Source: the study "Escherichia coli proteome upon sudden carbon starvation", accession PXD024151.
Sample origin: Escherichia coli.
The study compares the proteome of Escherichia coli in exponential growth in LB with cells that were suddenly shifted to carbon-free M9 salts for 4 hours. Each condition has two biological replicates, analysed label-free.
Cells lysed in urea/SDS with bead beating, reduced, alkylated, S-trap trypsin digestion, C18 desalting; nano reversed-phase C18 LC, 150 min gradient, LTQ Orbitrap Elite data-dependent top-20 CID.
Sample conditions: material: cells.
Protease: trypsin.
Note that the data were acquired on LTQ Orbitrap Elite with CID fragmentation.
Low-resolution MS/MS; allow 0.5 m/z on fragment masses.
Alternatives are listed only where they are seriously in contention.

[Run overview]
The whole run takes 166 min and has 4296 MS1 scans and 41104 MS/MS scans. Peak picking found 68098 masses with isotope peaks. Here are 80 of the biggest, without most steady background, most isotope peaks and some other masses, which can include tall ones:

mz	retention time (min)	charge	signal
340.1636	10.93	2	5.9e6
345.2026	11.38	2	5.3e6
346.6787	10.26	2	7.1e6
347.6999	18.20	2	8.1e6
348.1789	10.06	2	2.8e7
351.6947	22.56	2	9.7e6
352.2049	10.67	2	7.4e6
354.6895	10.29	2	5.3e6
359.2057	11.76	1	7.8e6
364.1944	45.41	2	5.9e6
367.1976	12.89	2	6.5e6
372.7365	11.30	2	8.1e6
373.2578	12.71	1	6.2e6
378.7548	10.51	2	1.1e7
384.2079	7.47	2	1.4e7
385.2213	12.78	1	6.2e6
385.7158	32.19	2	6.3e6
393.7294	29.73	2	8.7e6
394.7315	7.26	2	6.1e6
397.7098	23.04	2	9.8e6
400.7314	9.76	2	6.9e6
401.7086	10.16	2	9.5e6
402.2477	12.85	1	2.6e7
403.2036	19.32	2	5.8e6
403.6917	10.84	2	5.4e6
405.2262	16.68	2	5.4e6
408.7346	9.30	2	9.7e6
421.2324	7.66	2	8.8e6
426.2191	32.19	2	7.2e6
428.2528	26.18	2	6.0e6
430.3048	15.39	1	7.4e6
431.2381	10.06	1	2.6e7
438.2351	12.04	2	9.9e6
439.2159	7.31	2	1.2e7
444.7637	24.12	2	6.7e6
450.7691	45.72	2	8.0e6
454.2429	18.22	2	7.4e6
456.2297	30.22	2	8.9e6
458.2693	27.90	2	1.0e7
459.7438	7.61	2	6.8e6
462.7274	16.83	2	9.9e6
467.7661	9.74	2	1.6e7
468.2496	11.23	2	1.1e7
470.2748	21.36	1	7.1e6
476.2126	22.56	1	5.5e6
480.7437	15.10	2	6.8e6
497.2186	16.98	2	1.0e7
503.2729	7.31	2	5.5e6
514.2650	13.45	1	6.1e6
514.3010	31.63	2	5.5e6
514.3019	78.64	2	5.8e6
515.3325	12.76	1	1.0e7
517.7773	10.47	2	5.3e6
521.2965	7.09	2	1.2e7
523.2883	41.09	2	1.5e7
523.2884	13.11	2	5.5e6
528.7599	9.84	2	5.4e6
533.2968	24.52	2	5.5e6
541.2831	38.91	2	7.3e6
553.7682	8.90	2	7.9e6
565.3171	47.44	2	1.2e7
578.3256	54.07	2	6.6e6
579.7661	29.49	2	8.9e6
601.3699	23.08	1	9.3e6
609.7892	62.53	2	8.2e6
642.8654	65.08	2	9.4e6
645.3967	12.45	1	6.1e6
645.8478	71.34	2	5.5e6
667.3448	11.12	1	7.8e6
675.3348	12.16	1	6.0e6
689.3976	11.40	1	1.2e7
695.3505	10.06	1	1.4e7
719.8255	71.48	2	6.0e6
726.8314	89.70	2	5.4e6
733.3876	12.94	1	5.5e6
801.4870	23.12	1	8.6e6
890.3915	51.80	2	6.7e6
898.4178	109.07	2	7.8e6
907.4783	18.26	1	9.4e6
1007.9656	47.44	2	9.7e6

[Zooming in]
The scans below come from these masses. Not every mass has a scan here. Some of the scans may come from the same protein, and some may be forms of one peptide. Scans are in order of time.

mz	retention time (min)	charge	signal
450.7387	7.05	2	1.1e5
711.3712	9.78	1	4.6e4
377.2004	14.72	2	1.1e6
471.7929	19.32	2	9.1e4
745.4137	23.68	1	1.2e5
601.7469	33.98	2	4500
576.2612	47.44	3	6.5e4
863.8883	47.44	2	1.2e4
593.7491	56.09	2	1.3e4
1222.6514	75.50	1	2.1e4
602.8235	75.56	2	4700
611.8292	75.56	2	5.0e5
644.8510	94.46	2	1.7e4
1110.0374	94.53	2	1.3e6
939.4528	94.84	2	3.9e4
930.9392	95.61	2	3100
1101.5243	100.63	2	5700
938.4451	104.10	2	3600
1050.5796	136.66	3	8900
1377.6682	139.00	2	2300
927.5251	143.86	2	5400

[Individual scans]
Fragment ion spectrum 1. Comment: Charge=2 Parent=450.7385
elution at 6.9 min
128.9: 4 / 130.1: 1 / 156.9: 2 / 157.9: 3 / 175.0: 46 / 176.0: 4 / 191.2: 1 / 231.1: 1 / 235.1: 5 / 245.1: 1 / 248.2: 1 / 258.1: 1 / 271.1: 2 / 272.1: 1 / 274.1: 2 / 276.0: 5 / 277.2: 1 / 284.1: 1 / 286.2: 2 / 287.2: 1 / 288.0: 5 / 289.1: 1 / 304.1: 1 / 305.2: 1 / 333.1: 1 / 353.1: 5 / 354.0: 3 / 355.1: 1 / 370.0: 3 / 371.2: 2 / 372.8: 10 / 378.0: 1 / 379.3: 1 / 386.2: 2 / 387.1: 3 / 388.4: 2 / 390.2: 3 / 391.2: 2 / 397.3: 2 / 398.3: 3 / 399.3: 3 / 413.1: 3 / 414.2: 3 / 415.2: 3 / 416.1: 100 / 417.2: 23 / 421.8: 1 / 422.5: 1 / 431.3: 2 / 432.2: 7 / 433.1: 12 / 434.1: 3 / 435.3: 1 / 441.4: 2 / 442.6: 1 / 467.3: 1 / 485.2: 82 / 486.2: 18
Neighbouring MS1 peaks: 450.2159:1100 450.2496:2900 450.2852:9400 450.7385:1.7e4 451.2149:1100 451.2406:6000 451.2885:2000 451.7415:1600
Rank 1: AAARDPGSR
Reliability: very strong
Alternative assignments: none in contention
Source protein: Transcription termination/antitermination protein NusA (nusA, P0AFF8)
Fragment annotation:
mz,ion
416.1,y4+
485.2,b5+
175.0,y1+
417.2,y4+ 13C
486.2,b5+ 13C
353.1,b4-NH3+
370.0,b4+

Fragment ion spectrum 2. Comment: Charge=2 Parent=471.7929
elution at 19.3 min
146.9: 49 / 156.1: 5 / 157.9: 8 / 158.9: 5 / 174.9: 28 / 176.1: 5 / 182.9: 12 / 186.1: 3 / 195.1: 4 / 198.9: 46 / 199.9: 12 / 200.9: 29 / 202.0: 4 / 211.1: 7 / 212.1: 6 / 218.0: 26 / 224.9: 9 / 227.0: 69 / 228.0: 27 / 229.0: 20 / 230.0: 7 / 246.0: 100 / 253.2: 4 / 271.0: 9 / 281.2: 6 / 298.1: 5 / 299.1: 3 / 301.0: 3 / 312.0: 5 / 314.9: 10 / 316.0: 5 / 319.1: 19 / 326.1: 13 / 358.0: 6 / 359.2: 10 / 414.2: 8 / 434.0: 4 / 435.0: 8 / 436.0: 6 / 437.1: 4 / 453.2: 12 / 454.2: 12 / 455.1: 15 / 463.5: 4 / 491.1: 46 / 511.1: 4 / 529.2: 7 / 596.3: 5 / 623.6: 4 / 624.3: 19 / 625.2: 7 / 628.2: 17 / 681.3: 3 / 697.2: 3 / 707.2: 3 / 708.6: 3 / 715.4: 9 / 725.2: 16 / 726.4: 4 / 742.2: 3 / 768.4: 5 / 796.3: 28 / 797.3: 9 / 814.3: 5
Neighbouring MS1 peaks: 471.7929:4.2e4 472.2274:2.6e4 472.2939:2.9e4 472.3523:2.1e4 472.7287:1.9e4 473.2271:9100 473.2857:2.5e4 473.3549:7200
Rank 1: SARVPITAK
Reliability: very strong
Alternative assignments: none in contention
Source protein: Ribose-phosphate pyrophosphokinase (prs, P0A719)
Fragment annotation:
mz,ion
146.9,y1+
200.9,y2-NH3+
796.3,b8+
218.0,y2+
624.3,b6+
319.1,y3+
628.2,y6+
725.2,b7+
314.9,b3+ or y6++
797.3,b8+ 13C
625.2,b6+ 13C
529.2,y5+
158.9,b2+
298.1,b3-NH3+
726.4,b7+ 13C
707.2,b7-H2O+
301.0,y3-H2O+
697.2,a7+

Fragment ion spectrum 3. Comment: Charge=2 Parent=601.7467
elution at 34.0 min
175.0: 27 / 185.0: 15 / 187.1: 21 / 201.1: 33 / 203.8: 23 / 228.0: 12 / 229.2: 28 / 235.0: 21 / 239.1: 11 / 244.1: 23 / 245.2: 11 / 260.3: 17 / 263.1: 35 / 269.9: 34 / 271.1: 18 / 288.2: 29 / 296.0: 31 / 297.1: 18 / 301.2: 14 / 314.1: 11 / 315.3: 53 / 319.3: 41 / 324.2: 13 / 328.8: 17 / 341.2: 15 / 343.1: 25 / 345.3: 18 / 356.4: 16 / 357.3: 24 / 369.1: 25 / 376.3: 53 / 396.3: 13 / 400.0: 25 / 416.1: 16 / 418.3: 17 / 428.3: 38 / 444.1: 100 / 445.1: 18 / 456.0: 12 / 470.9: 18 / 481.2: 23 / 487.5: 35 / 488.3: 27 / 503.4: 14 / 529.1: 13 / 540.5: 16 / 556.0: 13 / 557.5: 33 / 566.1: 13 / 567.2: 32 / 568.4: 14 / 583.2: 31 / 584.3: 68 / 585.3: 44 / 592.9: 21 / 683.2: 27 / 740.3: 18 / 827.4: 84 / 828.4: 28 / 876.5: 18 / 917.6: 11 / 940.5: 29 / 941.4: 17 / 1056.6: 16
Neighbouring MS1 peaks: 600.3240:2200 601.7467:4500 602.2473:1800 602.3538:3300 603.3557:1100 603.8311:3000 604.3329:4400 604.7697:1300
Rank 1: MMISGSM[+15.9949]C[+57.0215]NR
Reliability: very strong
Alternative assignments: none in contention
Source protein: Heat shock protein HslJ (hslJ, P52644)
Fragment annotation:
mz,ion
827.4,y7+
376.3,b3+
263.1,b2+
940.5,y8+
828.4,y7+ 13C
683.2,y5+
175.0,y1+
592.9,p-H2O++
235.0,a2+
740.3,y6+
470.9,y8++
941.4,y8+ 13C

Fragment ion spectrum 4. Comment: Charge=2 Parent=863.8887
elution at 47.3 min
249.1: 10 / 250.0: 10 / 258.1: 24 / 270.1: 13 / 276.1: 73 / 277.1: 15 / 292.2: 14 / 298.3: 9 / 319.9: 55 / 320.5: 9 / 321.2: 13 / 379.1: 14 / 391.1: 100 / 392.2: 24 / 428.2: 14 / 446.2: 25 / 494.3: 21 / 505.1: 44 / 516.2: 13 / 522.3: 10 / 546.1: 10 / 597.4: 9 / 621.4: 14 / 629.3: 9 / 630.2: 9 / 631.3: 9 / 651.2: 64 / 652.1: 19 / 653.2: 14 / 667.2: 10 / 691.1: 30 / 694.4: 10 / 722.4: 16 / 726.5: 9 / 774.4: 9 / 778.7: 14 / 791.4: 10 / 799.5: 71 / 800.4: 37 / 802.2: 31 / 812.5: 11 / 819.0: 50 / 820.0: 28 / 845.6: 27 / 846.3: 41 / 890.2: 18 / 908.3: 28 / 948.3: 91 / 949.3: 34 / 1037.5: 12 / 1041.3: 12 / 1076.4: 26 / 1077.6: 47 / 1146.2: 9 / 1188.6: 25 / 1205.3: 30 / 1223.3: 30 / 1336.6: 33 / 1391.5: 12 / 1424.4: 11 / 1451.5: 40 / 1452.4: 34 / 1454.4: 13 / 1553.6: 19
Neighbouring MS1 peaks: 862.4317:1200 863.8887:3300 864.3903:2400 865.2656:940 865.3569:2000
Rank 1: [-17.0265]-QHAAMEKEQWNDTR
Reliability: very strong
Alternative assignments: none in contention
Source protein: UPF0482 protein YnfB (ynfB, P76170)
Fragment annotation:
mz,ion
391.1,y3+ or b4+
948.3,y7+
276.1,y2+
799.5,y13-H2O++
651.2,b6+
319.9,b3+
505.1,y4+ or b5-NH3+
1451.5,b12+
1452.4,b12+ 13C
949.3,y7+ 13C
1336.6,y10+
691.1,y5+
908.3,b8+
1076.4,y8+
258.1,y2-H2O+
652.1,b6+ 13C
292.2,a3+
249.1,b2+
522.3,b5+

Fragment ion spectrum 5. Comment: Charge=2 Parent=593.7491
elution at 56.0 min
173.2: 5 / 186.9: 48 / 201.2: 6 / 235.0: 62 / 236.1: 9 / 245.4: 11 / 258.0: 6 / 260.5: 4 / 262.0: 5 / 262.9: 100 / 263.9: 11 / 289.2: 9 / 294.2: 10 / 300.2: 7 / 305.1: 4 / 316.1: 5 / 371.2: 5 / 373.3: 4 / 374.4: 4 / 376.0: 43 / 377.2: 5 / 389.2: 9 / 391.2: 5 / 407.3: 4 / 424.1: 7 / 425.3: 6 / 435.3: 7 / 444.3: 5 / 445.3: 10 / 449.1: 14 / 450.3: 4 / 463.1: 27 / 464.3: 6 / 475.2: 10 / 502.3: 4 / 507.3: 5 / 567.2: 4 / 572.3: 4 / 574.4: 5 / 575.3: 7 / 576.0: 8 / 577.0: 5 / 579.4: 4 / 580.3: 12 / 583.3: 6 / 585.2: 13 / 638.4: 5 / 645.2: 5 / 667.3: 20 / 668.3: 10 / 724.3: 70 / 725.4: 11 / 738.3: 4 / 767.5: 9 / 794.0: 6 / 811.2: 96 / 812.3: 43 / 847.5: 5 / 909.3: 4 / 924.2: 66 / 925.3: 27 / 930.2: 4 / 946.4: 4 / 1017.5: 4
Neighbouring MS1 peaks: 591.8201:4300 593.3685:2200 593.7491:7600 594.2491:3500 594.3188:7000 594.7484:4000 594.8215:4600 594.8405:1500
Compared with scan 3, the neutral mass is about 16.00 Da lighter. The peaks in common include that scan's b2+ and b3+. Shifted by that mass: that scan's y5+ to 667.3, y6+ to 724.3, y7+ to 811.2, y8+ to 924.2.
Rank 1: MMISGSMC[+57.0215]NR
Reliability: very strong
Alternative assignments: none in contention
Source protein: Heat shock protein HslJ (hslJ, P52644)
Fragment annotation:
mz,ion
262.9,b2+
811.2,y7+
724.3,y6+
924.2,y8+
235.0,a2+
812.3,y7+ 13C
376.0,b3+
463.1,b4+
925.3,y8+ 13C
667.3,y5+
449.1,y3+
580.3,y4+
725.4,y6+ 13C
445.3,b4-H2O+
668.3,y5+ 13C
289.2,y2+
738.3,b7+

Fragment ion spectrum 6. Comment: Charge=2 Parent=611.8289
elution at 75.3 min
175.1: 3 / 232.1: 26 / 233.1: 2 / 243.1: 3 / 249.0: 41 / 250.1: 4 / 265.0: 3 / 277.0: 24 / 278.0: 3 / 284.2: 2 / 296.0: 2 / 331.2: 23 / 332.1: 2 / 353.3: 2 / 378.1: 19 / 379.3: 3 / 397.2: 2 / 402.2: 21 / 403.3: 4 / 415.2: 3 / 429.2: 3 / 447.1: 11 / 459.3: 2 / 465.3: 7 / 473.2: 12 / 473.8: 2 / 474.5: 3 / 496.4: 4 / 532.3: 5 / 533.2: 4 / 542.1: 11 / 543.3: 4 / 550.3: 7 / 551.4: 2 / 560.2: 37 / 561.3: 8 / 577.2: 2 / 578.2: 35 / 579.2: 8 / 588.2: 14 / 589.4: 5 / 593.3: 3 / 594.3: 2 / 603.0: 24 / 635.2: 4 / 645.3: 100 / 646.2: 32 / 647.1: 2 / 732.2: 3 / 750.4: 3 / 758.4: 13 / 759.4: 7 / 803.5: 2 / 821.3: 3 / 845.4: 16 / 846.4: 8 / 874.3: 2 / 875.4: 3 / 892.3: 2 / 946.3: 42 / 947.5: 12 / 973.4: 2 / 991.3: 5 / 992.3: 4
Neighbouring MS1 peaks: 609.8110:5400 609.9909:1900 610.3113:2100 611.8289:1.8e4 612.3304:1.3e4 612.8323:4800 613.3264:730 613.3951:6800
Rank 1: LYTSLGDAAVGR
Reliability: very strong
Alternative assignments: none in contention
Source protein: Ribose-phosphate pyrophosphokinase (prs, P0A719)
Fragment annotation:
mz,ion
645.3,y7+
946.3,y10+
249.0,a2+
560.2,b5-H2O+
578.2,b5+
646.2,y7+ 13C
232.1,y2+
603.0,p-H2O++
277.0,b2+
331.2,y3+
402.2,y4+
378.1,b3+
845.4,y9+
588.2,y6+
758.4,y8+
473.2,y5+
947.5,y10+ 13C
447.1,b4-H2O+
846.4,y9+ 13C
561.3,b5-H2O+ 13C
579.2,b5+ 13C
759.4,y8+ 13C
550.3,a5+
403.3,y4+ 13C
635.2,b6+
750.4,b7+
821.3,b8+
175.1,y1+
732.2,b7-H2O+
379.3,b3+ 13C
473.8,y10++
892.3,b9+
973.4,b10-H2O+
803.5,b8-H2O+
874.3,b9-H2O+

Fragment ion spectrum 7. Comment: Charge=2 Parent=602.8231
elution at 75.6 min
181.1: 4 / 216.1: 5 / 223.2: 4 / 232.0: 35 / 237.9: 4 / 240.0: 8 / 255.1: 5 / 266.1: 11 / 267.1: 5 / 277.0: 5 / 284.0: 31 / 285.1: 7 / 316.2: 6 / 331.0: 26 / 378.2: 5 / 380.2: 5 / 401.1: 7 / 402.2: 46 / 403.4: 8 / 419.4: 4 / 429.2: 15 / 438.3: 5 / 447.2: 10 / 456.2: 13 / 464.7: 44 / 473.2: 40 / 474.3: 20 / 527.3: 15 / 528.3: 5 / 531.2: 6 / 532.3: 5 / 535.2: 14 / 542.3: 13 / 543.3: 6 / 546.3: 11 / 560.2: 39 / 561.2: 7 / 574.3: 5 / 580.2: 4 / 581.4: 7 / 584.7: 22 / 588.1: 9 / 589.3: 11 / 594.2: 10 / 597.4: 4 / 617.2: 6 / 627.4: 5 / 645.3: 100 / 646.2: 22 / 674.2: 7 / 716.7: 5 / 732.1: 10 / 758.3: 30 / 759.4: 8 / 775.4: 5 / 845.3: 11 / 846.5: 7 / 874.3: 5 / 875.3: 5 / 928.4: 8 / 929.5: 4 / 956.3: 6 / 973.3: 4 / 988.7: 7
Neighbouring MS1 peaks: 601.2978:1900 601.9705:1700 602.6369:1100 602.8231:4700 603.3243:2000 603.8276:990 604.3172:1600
Rank 1: LYT[-18.0106]SLGDAAVGR
Reliability: weak
Alternative assignments: LYTS[-18.0106]LGDAAVGR - weak
Source protein: Ribose-phosphate pyrophosphokinase (prs, P0A719)
Fragment annotation, taking the likeliest candidate:
mz,ion
645.3,y7+
402.2,y4+
464.7,y10++
473.2,y5+
560.2,b5+
232.0,y2+
758.3,y8+
331.0,y3+
646.2,y7+ 13C
429.2,b4-H2O+
542.3,b5-H2O+
456.2,y5-NH3+
589.3,a6+
845.3,y9+
546.3,y11++
732.1,b7+
447.2,b4+
588.1,y6+
759.4,y8+ 13C
928.4,y10+
846.5,y9+ 13C
561.2,b5+ 13C
617.2,b6+
543.3,b5-H2O+ 13C
277.0,b2+
874.3,b9+
929.5,y10+ 13C
973.3,b10+

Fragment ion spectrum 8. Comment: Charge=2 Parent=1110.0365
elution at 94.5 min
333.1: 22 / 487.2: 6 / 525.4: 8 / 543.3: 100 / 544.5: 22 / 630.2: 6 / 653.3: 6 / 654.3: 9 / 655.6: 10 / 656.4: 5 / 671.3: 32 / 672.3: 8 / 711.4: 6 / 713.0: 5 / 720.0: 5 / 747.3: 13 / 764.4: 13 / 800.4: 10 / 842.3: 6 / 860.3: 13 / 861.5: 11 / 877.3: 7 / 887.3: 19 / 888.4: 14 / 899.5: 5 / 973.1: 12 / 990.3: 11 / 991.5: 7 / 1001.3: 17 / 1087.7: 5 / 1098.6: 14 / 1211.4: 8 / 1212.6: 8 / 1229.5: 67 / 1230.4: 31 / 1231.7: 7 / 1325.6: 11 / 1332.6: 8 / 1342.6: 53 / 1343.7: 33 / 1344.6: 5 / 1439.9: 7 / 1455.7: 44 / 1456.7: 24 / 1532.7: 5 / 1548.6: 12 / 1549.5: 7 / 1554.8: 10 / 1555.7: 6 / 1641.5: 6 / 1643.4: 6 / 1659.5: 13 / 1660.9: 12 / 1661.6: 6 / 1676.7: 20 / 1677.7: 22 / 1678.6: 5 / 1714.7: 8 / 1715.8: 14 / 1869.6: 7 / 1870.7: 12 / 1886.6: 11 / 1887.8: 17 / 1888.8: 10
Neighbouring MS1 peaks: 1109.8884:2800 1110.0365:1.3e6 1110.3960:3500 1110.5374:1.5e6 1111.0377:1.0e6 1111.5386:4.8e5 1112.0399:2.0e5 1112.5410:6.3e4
Rank 1: FDGNAC[+57.0215]VLLNNNSEQPIGTR
Reliability: very strong
Alternative assignments: none in contention
Source protein: Large ribosomal subunit protein uL14 (rplN, P0ADY5)
Fragment annotation:
mz,ion
543.3,y5+
1229.5,y11+
1342.6,y12+
1455.7,y13+
1343.7,y12+ 13C
671.3,y6+
1230.4,y11+ 13C
1456.7,y13+ 13C
333.1,y3+
1677.7,b15+ 13C
1676.7,b15+
887.3,y8+
1001.3,y9+
888.4,y8+ 13C
747.3,b7-NH3+
764.4,b7+
1659.5,b15-NH3+
860.3,b8-NH3+
1548.6,b14+
990.3,b9+
1325.6,y12-NH3+
800.4,y7+
1554.8,y14+
654.3,y6-NH3+
1332.6,b12+
1211.4,y11-H2O+
672.3,y6+ 13C
1714.7,y15+
525.4,y5-H2O+
991.5,b9+ 13C
1549.5,b14+ 13C
877.3,b8+
653.3,y6-H2O+
1555.7,y14+ 13C
487.2,b5-H2O+

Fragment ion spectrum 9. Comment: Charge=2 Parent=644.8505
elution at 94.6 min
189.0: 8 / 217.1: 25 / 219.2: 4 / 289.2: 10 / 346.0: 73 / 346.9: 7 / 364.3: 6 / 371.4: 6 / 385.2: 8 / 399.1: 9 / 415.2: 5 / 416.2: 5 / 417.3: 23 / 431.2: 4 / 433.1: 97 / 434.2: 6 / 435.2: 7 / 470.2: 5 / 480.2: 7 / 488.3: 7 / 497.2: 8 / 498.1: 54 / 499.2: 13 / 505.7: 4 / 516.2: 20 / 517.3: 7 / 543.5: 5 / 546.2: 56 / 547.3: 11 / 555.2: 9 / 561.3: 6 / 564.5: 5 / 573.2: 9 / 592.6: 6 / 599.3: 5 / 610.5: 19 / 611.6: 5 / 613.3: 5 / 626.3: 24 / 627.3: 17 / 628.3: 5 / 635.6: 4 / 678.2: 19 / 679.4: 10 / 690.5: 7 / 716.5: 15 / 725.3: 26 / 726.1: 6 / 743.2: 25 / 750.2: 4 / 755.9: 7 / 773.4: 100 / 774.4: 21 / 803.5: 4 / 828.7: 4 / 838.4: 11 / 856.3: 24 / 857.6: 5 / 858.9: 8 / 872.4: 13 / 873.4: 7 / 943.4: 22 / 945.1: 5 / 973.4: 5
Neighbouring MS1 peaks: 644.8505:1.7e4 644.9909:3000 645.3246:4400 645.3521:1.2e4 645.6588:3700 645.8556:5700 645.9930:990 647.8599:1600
Rank 1: SDLTVGAVLSGNR
Reliability: very strong
Alternative assignments: none in contention
Source protein: Aconitate hydratase A (acnA, P25516)
Fragment annotation:
mz,ion
773.4,y8+
433.1,y4+
346.0,y3+
546.2,y5+
498.1,b5-H2O+
725.3,b8-H2O+
743.2,b8+
856.3,b9+
626.3,b7-H2O+
417.3,b4+
943.4,b10+
774.4,y8+ 13C
516.2,b5+
872.4,y9+
499.2,b5-H2O+ 13C
547.3,y5+ 13C
838.4,b9-H2O+
289.2,y2+
573.2,b6+
399.1,b4-H2O+
555.2,b6-H2O+
873.4,y9+ 13C
517.3,b5+ 13C
434.2,y4+ 13C
726.1,b8-H2O+ 13C
973.4,y10+
416.2,y4-NH3+
415.2,y4-H2O+

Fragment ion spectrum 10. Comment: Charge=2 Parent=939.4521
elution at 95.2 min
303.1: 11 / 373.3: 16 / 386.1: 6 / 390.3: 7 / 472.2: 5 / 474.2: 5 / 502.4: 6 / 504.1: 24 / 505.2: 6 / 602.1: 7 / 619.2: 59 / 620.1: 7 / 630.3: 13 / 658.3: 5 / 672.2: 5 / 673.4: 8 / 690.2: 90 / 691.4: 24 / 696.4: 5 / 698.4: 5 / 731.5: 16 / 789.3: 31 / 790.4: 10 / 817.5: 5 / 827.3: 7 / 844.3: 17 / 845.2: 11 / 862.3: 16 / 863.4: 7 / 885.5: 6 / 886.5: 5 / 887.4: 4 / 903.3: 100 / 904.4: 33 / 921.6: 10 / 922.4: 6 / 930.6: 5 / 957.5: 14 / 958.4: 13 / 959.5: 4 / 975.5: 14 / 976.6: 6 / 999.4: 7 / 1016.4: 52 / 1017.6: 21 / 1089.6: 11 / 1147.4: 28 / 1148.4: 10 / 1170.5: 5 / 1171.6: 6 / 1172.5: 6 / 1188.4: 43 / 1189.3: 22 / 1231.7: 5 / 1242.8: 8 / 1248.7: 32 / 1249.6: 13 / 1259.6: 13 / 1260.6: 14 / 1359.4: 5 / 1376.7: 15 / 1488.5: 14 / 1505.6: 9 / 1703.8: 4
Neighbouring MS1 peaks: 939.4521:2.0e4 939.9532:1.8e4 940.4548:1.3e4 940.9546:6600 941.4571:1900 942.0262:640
Rank 1: MIQEQTMLNVADNSGAR
Reliability: very strong
Alternative assignments: none in contention
Source protein: Large ribosomal subunit protein uL14 (rplN, P0ADY5)
Fragment annotation:
mz,ion
903.3,y9+
690.2,y7+
619.2,y6+
1016.4,y10+
1188.4,b10+
904.4,y9+ 13C
1248.7,y12+
789.3,y8+
1147.4,y11+
504.1,y5+
691.4,y7+ 13C
1189.3,b10+ 13C
1017.6,y10+ 13C
844.3,b7-H2O+
373.3,b3+
731.5,b6+
862.3,b7+
1376.7,y13+
957.5,b8-H2O+
975.5,b8+
1488.5,b13+ or y14-NH3+
630.3,b5+
1259.6,b11+
1249.6,y12+ 13C
303.1,y3+
1089.6,b9+
1148.4,y11+ 13C
790.4,y8+ 13C
1505.6,y14+
673.4,y7-NH3+
620.1,y6+ 13C
999.4,y10-NH3+
390.3,y4+
863.4,b7+ 13C
386.1,y8-H2O++
505.2,y5+ 13C
885.5,y9-H2O+
1171.6,b10-NH3+
502.4,b4+
976.6,b8+ 13C
672.2,y7-H2O+
1170.5,b10-H2O+
817.5,y15++
930.6,p-H2O++
474.2,a4+
1359.4,y13-NH3+
1703.8,b16+

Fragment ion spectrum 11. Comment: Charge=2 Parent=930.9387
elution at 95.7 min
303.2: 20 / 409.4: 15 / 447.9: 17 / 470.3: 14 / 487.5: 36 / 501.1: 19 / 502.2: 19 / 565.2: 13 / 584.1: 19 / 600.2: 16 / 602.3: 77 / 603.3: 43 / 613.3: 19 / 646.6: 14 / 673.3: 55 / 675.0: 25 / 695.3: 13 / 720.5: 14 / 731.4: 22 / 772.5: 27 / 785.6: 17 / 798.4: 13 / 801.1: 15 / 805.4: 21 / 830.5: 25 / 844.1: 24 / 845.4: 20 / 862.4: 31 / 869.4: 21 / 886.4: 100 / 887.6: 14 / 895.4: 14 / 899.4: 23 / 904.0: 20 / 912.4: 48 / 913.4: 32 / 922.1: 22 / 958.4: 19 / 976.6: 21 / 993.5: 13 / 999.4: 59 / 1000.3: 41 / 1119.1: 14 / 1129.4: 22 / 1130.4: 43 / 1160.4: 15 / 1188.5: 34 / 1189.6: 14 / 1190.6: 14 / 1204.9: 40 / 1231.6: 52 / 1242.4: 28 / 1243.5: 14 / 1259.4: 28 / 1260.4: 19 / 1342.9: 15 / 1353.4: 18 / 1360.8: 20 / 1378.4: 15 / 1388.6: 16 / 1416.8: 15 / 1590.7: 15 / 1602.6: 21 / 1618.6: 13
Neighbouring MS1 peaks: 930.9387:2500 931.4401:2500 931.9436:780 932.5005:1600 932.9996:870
Against scan 10, the neutral mass is about 17.03 Da lighter. Shared peaks include scan 10's b4+, b6+, b7+, b10+ and y3+. Shifted by that mass: that scan's y5+ to 487.5, y6+ to 602.3, y7+ to 673.3, y8+ to 772.5, y9+ to 886.4.
Rank 1: MIQEQTMLNVADN[-17.0265]SGAR
Reliability: moderate
Alternative assignments: none in contention
Source protein: Large ribosomal subunit protein uL14 (rplN, P0ADY5), if the peptide is right
Fragment annotation:
mz,ion
886.4,y9+
602.3,y6+
999.4,y10+
673.3,y7+
1231.6,y12+
1130.4,y11+
1000.3,y10+ 13C
487.5,y5+
1188.5,b10+
862.4,b7+
772.5,y8+
922.1,p-H2O++
731.4,b6+
869.4,y9-NH3+
303.2,y3+
502.2,b4+
613.3,b5-NH3+
958.4,b8-NH3+
887.6,y9+ 13C
470.3,y5-NH3+
1189.6,b10+ 13C

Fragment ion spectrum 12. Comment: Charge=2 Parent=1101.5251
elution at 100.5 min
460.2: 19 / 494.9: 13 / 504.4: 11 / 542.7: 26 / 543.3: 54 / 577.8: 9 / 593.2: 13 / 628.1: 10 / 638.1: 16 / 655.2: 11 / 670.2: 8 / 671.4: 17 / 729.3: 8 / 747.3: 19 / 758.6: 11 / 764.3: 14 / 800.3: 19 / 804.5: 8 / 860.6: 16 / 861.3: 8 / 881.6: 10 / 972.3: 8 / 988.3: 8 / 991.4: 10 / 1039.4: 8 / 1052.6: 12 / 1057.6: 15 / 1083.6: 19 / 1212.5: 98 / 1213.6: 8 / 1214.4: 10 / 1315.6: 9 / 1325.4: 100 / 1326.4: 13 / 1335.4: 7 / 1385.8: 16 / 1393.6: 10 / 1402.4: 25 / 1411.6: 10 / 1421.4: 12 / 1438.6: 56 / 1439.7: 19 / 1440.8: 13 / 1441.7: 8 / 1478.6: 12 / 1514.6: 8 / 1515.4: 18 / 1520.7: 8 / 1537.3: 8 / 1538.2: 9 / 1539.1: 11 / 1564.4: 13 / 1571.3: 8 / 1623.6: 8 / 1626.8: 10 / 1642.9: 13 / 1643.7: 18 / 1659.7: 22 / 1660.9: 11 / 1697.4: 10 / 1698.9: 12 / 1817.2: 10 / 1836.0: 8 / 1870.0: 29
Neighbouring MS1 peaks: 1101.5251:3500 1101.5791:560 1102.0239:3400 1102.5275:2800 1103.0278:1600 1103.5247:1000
Rank 1: FDGNAC[+57.0215]VLLN[-17.0265]NNSEQPIGTR
Reliability: very weak
Alternative assignments: FDGNAC[+57.0215]VLLNN[-17.0265]NSEQPIGTR - very weak; FDGNAC[+57.0215]VLLNNN[-17.0265]SEQPIGTR - very weak
Source protein: Large ribosomal subunit protein uL14 (rplN, P0ADY5), if the peptide is right
Fragment annotation, taking the likeliest candidate:
mz,ion
1325.4,y12+
1212.5,y11+
1438.6,y13+
543.3,y5+
1402.4,b13+
1659.7,b15+
1439.7,y13+ 13C
800.3,y7+
747.3,b7-NH3+
671.4,y6+
764.3,b7+
1326.4,y12+ 13C
1315.6,b12+
1520.7,y14-NH3+
972.3,b9-H2O+
1514.6,b14-NH3+
1213.6,y11+ 13C

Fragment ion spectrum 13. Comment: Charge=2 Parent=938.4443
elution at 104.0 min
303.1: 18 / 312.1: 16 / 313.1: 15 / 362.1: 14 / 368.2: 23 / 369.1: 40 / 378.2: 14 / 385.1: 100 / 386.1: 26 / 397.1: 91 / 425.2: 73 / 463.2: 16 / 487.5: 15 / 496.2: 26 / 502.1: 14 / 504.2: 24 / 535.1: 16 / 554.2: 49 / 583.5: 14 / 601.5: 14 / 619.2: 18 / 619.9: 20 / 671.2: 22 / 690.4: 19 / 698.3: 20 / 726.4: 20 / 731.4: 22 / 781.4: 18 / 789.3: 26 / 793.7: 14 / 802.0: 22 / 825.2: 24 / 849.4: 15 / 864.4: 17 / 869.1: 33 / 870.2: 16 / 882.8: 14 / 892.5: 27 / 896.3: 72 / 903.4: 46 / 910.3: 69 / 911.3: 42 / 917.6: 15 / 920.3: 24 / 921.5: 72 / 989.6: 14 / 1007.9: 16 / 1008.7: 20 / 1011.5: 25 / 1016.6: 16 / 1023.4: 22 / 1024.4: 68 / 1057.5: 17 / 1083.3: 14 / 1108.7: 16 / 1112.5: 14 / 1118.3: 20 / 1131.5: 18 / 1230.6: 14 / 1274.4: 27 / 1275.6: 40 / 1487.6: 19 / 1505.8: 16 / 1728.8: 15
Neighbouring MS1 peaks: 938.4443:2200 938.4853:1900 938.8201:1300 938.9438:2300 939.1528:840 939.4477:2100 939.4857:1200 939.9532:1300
Rank 1: M[+15.9949]IQEQT[-18.0106]MLNVADNSGAR
Reliability: very weak
Alternative assignments: none in contention
Source protein: Large ribosomal subunit protein uL14 (rplN, P0ADY5), if the peptide is right
Fragment annotation:
mz,ion
903.4,y9+
789.3,y8+
504.2,y5+
1487.6,y14+
690.4,y7+
303.1,y3+
619.2,y6+
1016.6,y10+
1728.8,y16+
1230.6,y12+

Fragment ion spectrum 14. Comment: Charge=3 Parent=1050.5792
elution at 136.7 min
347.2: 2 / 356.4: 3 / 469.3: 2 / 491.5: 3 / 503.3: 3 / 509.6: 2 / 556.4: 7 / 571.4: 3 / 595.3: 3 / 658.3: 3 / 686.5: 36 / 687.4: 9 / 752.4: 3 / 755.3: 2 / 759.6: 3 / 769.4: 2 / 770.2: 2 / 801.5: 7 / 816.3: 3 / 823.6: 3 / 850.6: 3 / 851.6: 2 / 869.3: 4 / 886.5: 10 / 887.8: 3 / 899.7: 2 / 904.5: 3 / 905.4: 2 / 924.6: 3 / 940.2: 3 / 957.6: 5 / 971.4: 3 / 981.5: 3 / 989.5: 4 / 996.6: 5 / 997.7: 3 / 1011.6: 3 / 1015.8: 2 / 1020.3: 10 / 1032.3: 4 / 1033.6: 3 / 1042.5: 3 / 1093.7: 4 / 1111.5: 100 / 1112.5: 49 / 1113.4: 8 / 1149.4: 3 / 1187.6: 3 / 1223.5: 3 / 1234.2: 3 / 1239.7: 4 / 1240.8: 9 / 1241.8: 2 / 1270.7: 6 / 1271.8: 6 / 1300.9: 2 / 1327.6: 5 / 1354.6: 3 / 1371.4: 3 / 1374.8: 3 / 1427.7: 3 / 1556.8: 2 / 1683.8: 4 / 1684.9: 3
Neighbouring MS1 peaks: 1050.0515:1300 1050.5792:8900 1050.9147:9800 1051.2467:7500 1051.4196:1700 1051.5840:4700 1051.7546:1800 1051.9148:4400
Rank 1: TLGLTGEEKIDIGDLQNLQPGATVPVTLTR
Reliability: strong
Alternative assignments: none in contention
Source protein: Aconitate hydratase A (acnA, P25516)
Fragment annotation:
mz,ion
1111.5,y11+
1112.5,y11+ 13C
686.5,y6+
1020.3,b19++
886.5,y8+
687.4,y6+ 13C
801.5,b8+
1270.7,b12+
1327.6,b13+
996.6,y10-H2O+
957.6,y9+
1683.8,b16+
1093.7,y11-H2O+
571.4,y5-H2O+
997.7,y10-H2O+ 13C
1684.9,b16+ 13C
1042.5,b10+
899.7,b17++

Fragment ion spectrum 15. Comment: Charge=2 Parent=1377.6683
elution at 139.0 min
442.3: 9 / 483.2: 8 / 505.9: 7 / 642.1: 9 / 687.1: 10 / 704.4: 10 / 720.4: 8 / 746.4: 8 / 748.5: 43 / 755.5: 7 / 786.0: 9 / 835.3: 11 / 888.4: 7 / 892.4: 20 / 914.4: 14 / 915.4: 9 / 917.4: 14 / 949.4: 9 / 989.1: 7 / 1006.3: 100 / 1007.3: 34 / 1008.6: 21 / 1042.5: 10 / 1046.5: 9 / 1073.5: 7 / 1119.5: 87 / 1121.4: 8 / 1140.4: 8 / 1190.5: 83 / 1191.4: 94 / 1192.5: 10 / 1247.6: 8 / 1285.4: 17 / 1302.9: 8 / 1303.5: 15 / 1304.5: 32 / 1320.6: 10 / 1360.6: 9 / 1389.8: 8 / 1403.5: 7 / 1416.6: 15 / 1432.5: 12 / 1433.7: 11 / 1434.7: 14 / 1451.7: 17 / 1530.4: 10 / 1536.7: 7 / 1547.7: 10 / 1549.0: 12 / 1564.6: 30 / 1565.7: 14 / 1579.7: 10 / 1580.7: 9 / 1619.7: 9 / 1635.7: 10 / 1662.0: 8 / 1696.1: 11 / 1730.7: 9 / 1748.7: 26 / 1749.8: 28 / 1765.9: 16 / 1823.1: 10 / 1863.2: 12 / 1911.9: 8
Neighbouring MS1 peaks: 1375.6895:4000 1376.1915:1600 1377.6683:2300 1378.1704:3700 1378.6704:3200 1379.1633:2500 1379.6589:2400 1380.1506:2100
Rank 1: EGLGVFQNSGADYLIAIGGGSPQDTC[+57.0215]K
Reliability: strong
Alternative assignments: none in contention
Source protein: Lactaldehyde reductase (fucO, P0A9S2)
Fragment annotation:
mz,ion
1006.3,y10+
1119.5,y11+
1190.5,y12+
748.5,y6+
1007.3,y10+ 13C
1564.6,b15+
1748.7,b17+ or y17-NH3+
892.4,y8+
1451.7,b14+
1765.9,y17+
1416.6,y14+
1303.5,y13+
914.4,b9-H2O+
1434.7,b14-NH3+
1565.7,b15+ 13C
835.3,y7+
1042.5,b11-H2O+
1635.7,b16+
1547.7,b15-NH3+
1579.7,y15+
1320.6,b13-H2O+
949.4,y9+
1580.7,y15+ 13C
1730.7,b17-H2O+
1536.7,a15+

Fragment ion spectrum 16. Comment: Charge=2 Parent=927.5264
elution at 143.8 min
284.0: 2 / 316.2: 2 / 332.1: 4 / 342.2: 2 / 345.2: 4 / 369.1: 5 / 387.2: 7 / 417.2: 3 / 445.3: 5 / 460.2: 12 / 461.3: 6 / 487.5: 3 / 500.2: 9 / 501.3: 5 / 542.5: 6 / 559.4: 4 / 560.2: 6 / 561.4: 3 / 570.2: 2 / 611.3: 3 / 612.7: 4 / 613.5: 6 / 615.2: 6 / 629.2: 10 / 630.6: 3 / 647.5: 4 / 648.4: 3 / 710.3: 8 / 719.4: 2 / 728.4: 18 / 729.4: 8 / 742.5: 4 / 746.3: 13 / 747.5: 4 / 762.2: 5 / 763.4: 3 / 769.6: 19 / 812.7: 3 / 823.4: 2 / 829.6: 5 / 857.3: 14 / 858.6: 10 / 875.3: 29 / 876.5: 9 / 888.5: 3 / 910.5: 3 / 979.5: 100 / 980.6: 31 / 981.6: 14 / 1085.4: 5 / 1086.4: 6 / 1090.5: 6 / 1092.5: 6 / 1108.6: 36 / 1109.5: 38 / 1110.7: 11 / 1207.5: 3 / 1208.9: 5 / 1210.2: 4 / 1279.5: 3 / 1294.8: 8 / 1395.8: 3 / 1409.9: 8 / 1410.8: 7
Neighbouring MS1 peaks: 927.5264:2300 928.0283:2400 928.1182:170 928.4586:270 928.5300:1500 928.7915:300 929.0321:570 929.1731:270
Rank 1: SMLLDSVEPLPLVDVVK
Reliability: very strong
Alternative assignments: none in contention
Source protein: Fructose-1-phosphate phosphatase YqaB (yqaB, P77475)
Fragment annotation:
mz,ion
979.5,y9+
1108.6,y10+
980.6,y9+ 13C
875.3,b8+
769.6,y7+
728.4,b7-H2O+
857.3,b8-H2O+
746.3,b7+
460.2,y4+
629.2,b6-H2O+
876.5,b8+ 13C
1294.8,y12+
1409.9,y13+
729.4,b7-H2O+ 13C
1410.8,y13+ 13C
560.2,b5+
1085.4,b10+
445.3,b4+
332.1,b3+
345.2,y3+
559.4,y5+
417.2,a4+
561.4,b5+ 13C

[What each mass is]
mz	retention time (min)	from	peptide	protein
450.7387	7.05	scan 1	AAARDPGSR	nusA
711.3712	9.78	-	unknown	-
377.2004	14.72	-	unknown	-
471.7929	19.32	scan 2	SARVPITAK	prs
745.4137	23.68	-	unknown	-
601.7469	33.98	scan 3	MMISGSM[+15.9949]C[+57.0215]NR	hslJ
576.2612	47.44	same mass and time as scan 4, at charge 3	[-17.0265]-QHAAMEKEQWNDTR	ynfB
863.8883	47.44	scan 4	[-17.0265]-QHAAMEKEQWNDTR	ynfB
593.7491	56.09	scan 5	MMISGSMC[+57.0215]NR	hslJ
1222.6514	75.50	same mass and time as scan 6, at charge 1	LYTSLGDAAVGR	prs
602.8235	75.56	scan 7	LYT[-18.0106]SLGDAAVGR (site uncertain)	prs
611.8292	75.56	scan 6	LYTSLGDAAVGR	prs
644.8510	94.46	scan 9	SDLTVGAVLSGNR	acnA
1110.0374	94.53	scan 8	FDGNAC[+57.0215]VLLNNNSEQPIGTR	rplN
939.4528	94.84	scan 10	MIQEQTMLNVADNSGAR	rplN
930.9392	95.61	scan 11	MIQEQTMLNVADN[-17.0265]SGAR (uncertain)	rplN, if the peptide is right
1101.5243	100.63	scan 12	FDGNAC[+57.0215]VLLN[-17.0265]NNSEQPIGTR (only a guess)	rplN, if the peptide is right
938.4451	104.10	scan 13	M[+15.9949]IQEQT[-18.0106]MLNVADNSGAR (only a guess)	rplN, if the peptide is right
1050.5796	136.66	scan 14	TLGLTGEEKIDIGDLQNLQPGATVPVTLTR	acnA
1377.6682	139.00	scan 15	EGLGVFQNSGADYLIAIGGGSPQDTC[+57.0215]K	fucO
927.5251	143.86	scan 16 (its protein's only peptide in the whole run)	SMLLDSVEPLPLVDVVK	yqaB (rests on one peptide)

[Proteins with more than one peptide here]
- Scans 2, 6 and 7: 2 peptides of Ribose-phosphate pyrophosphokinase (prs, P0A719). These scans cover residues 23-34 and 103-111 of its 315 residues.
- Scans 8 and 10: 2 peptides of Large ribosomal subunit protein uL14 (rplN, P0ADY5). These scans cover residues 1-17 and 79-98 of its 123 residues. Scans 11, 12 and 13 may belong here too.
- Scans 9 and 14: 2 peptides of Aconitate hydratase A (acnA, P25516). These scans cover residues 522-534 and 824-853 of its 891 residues.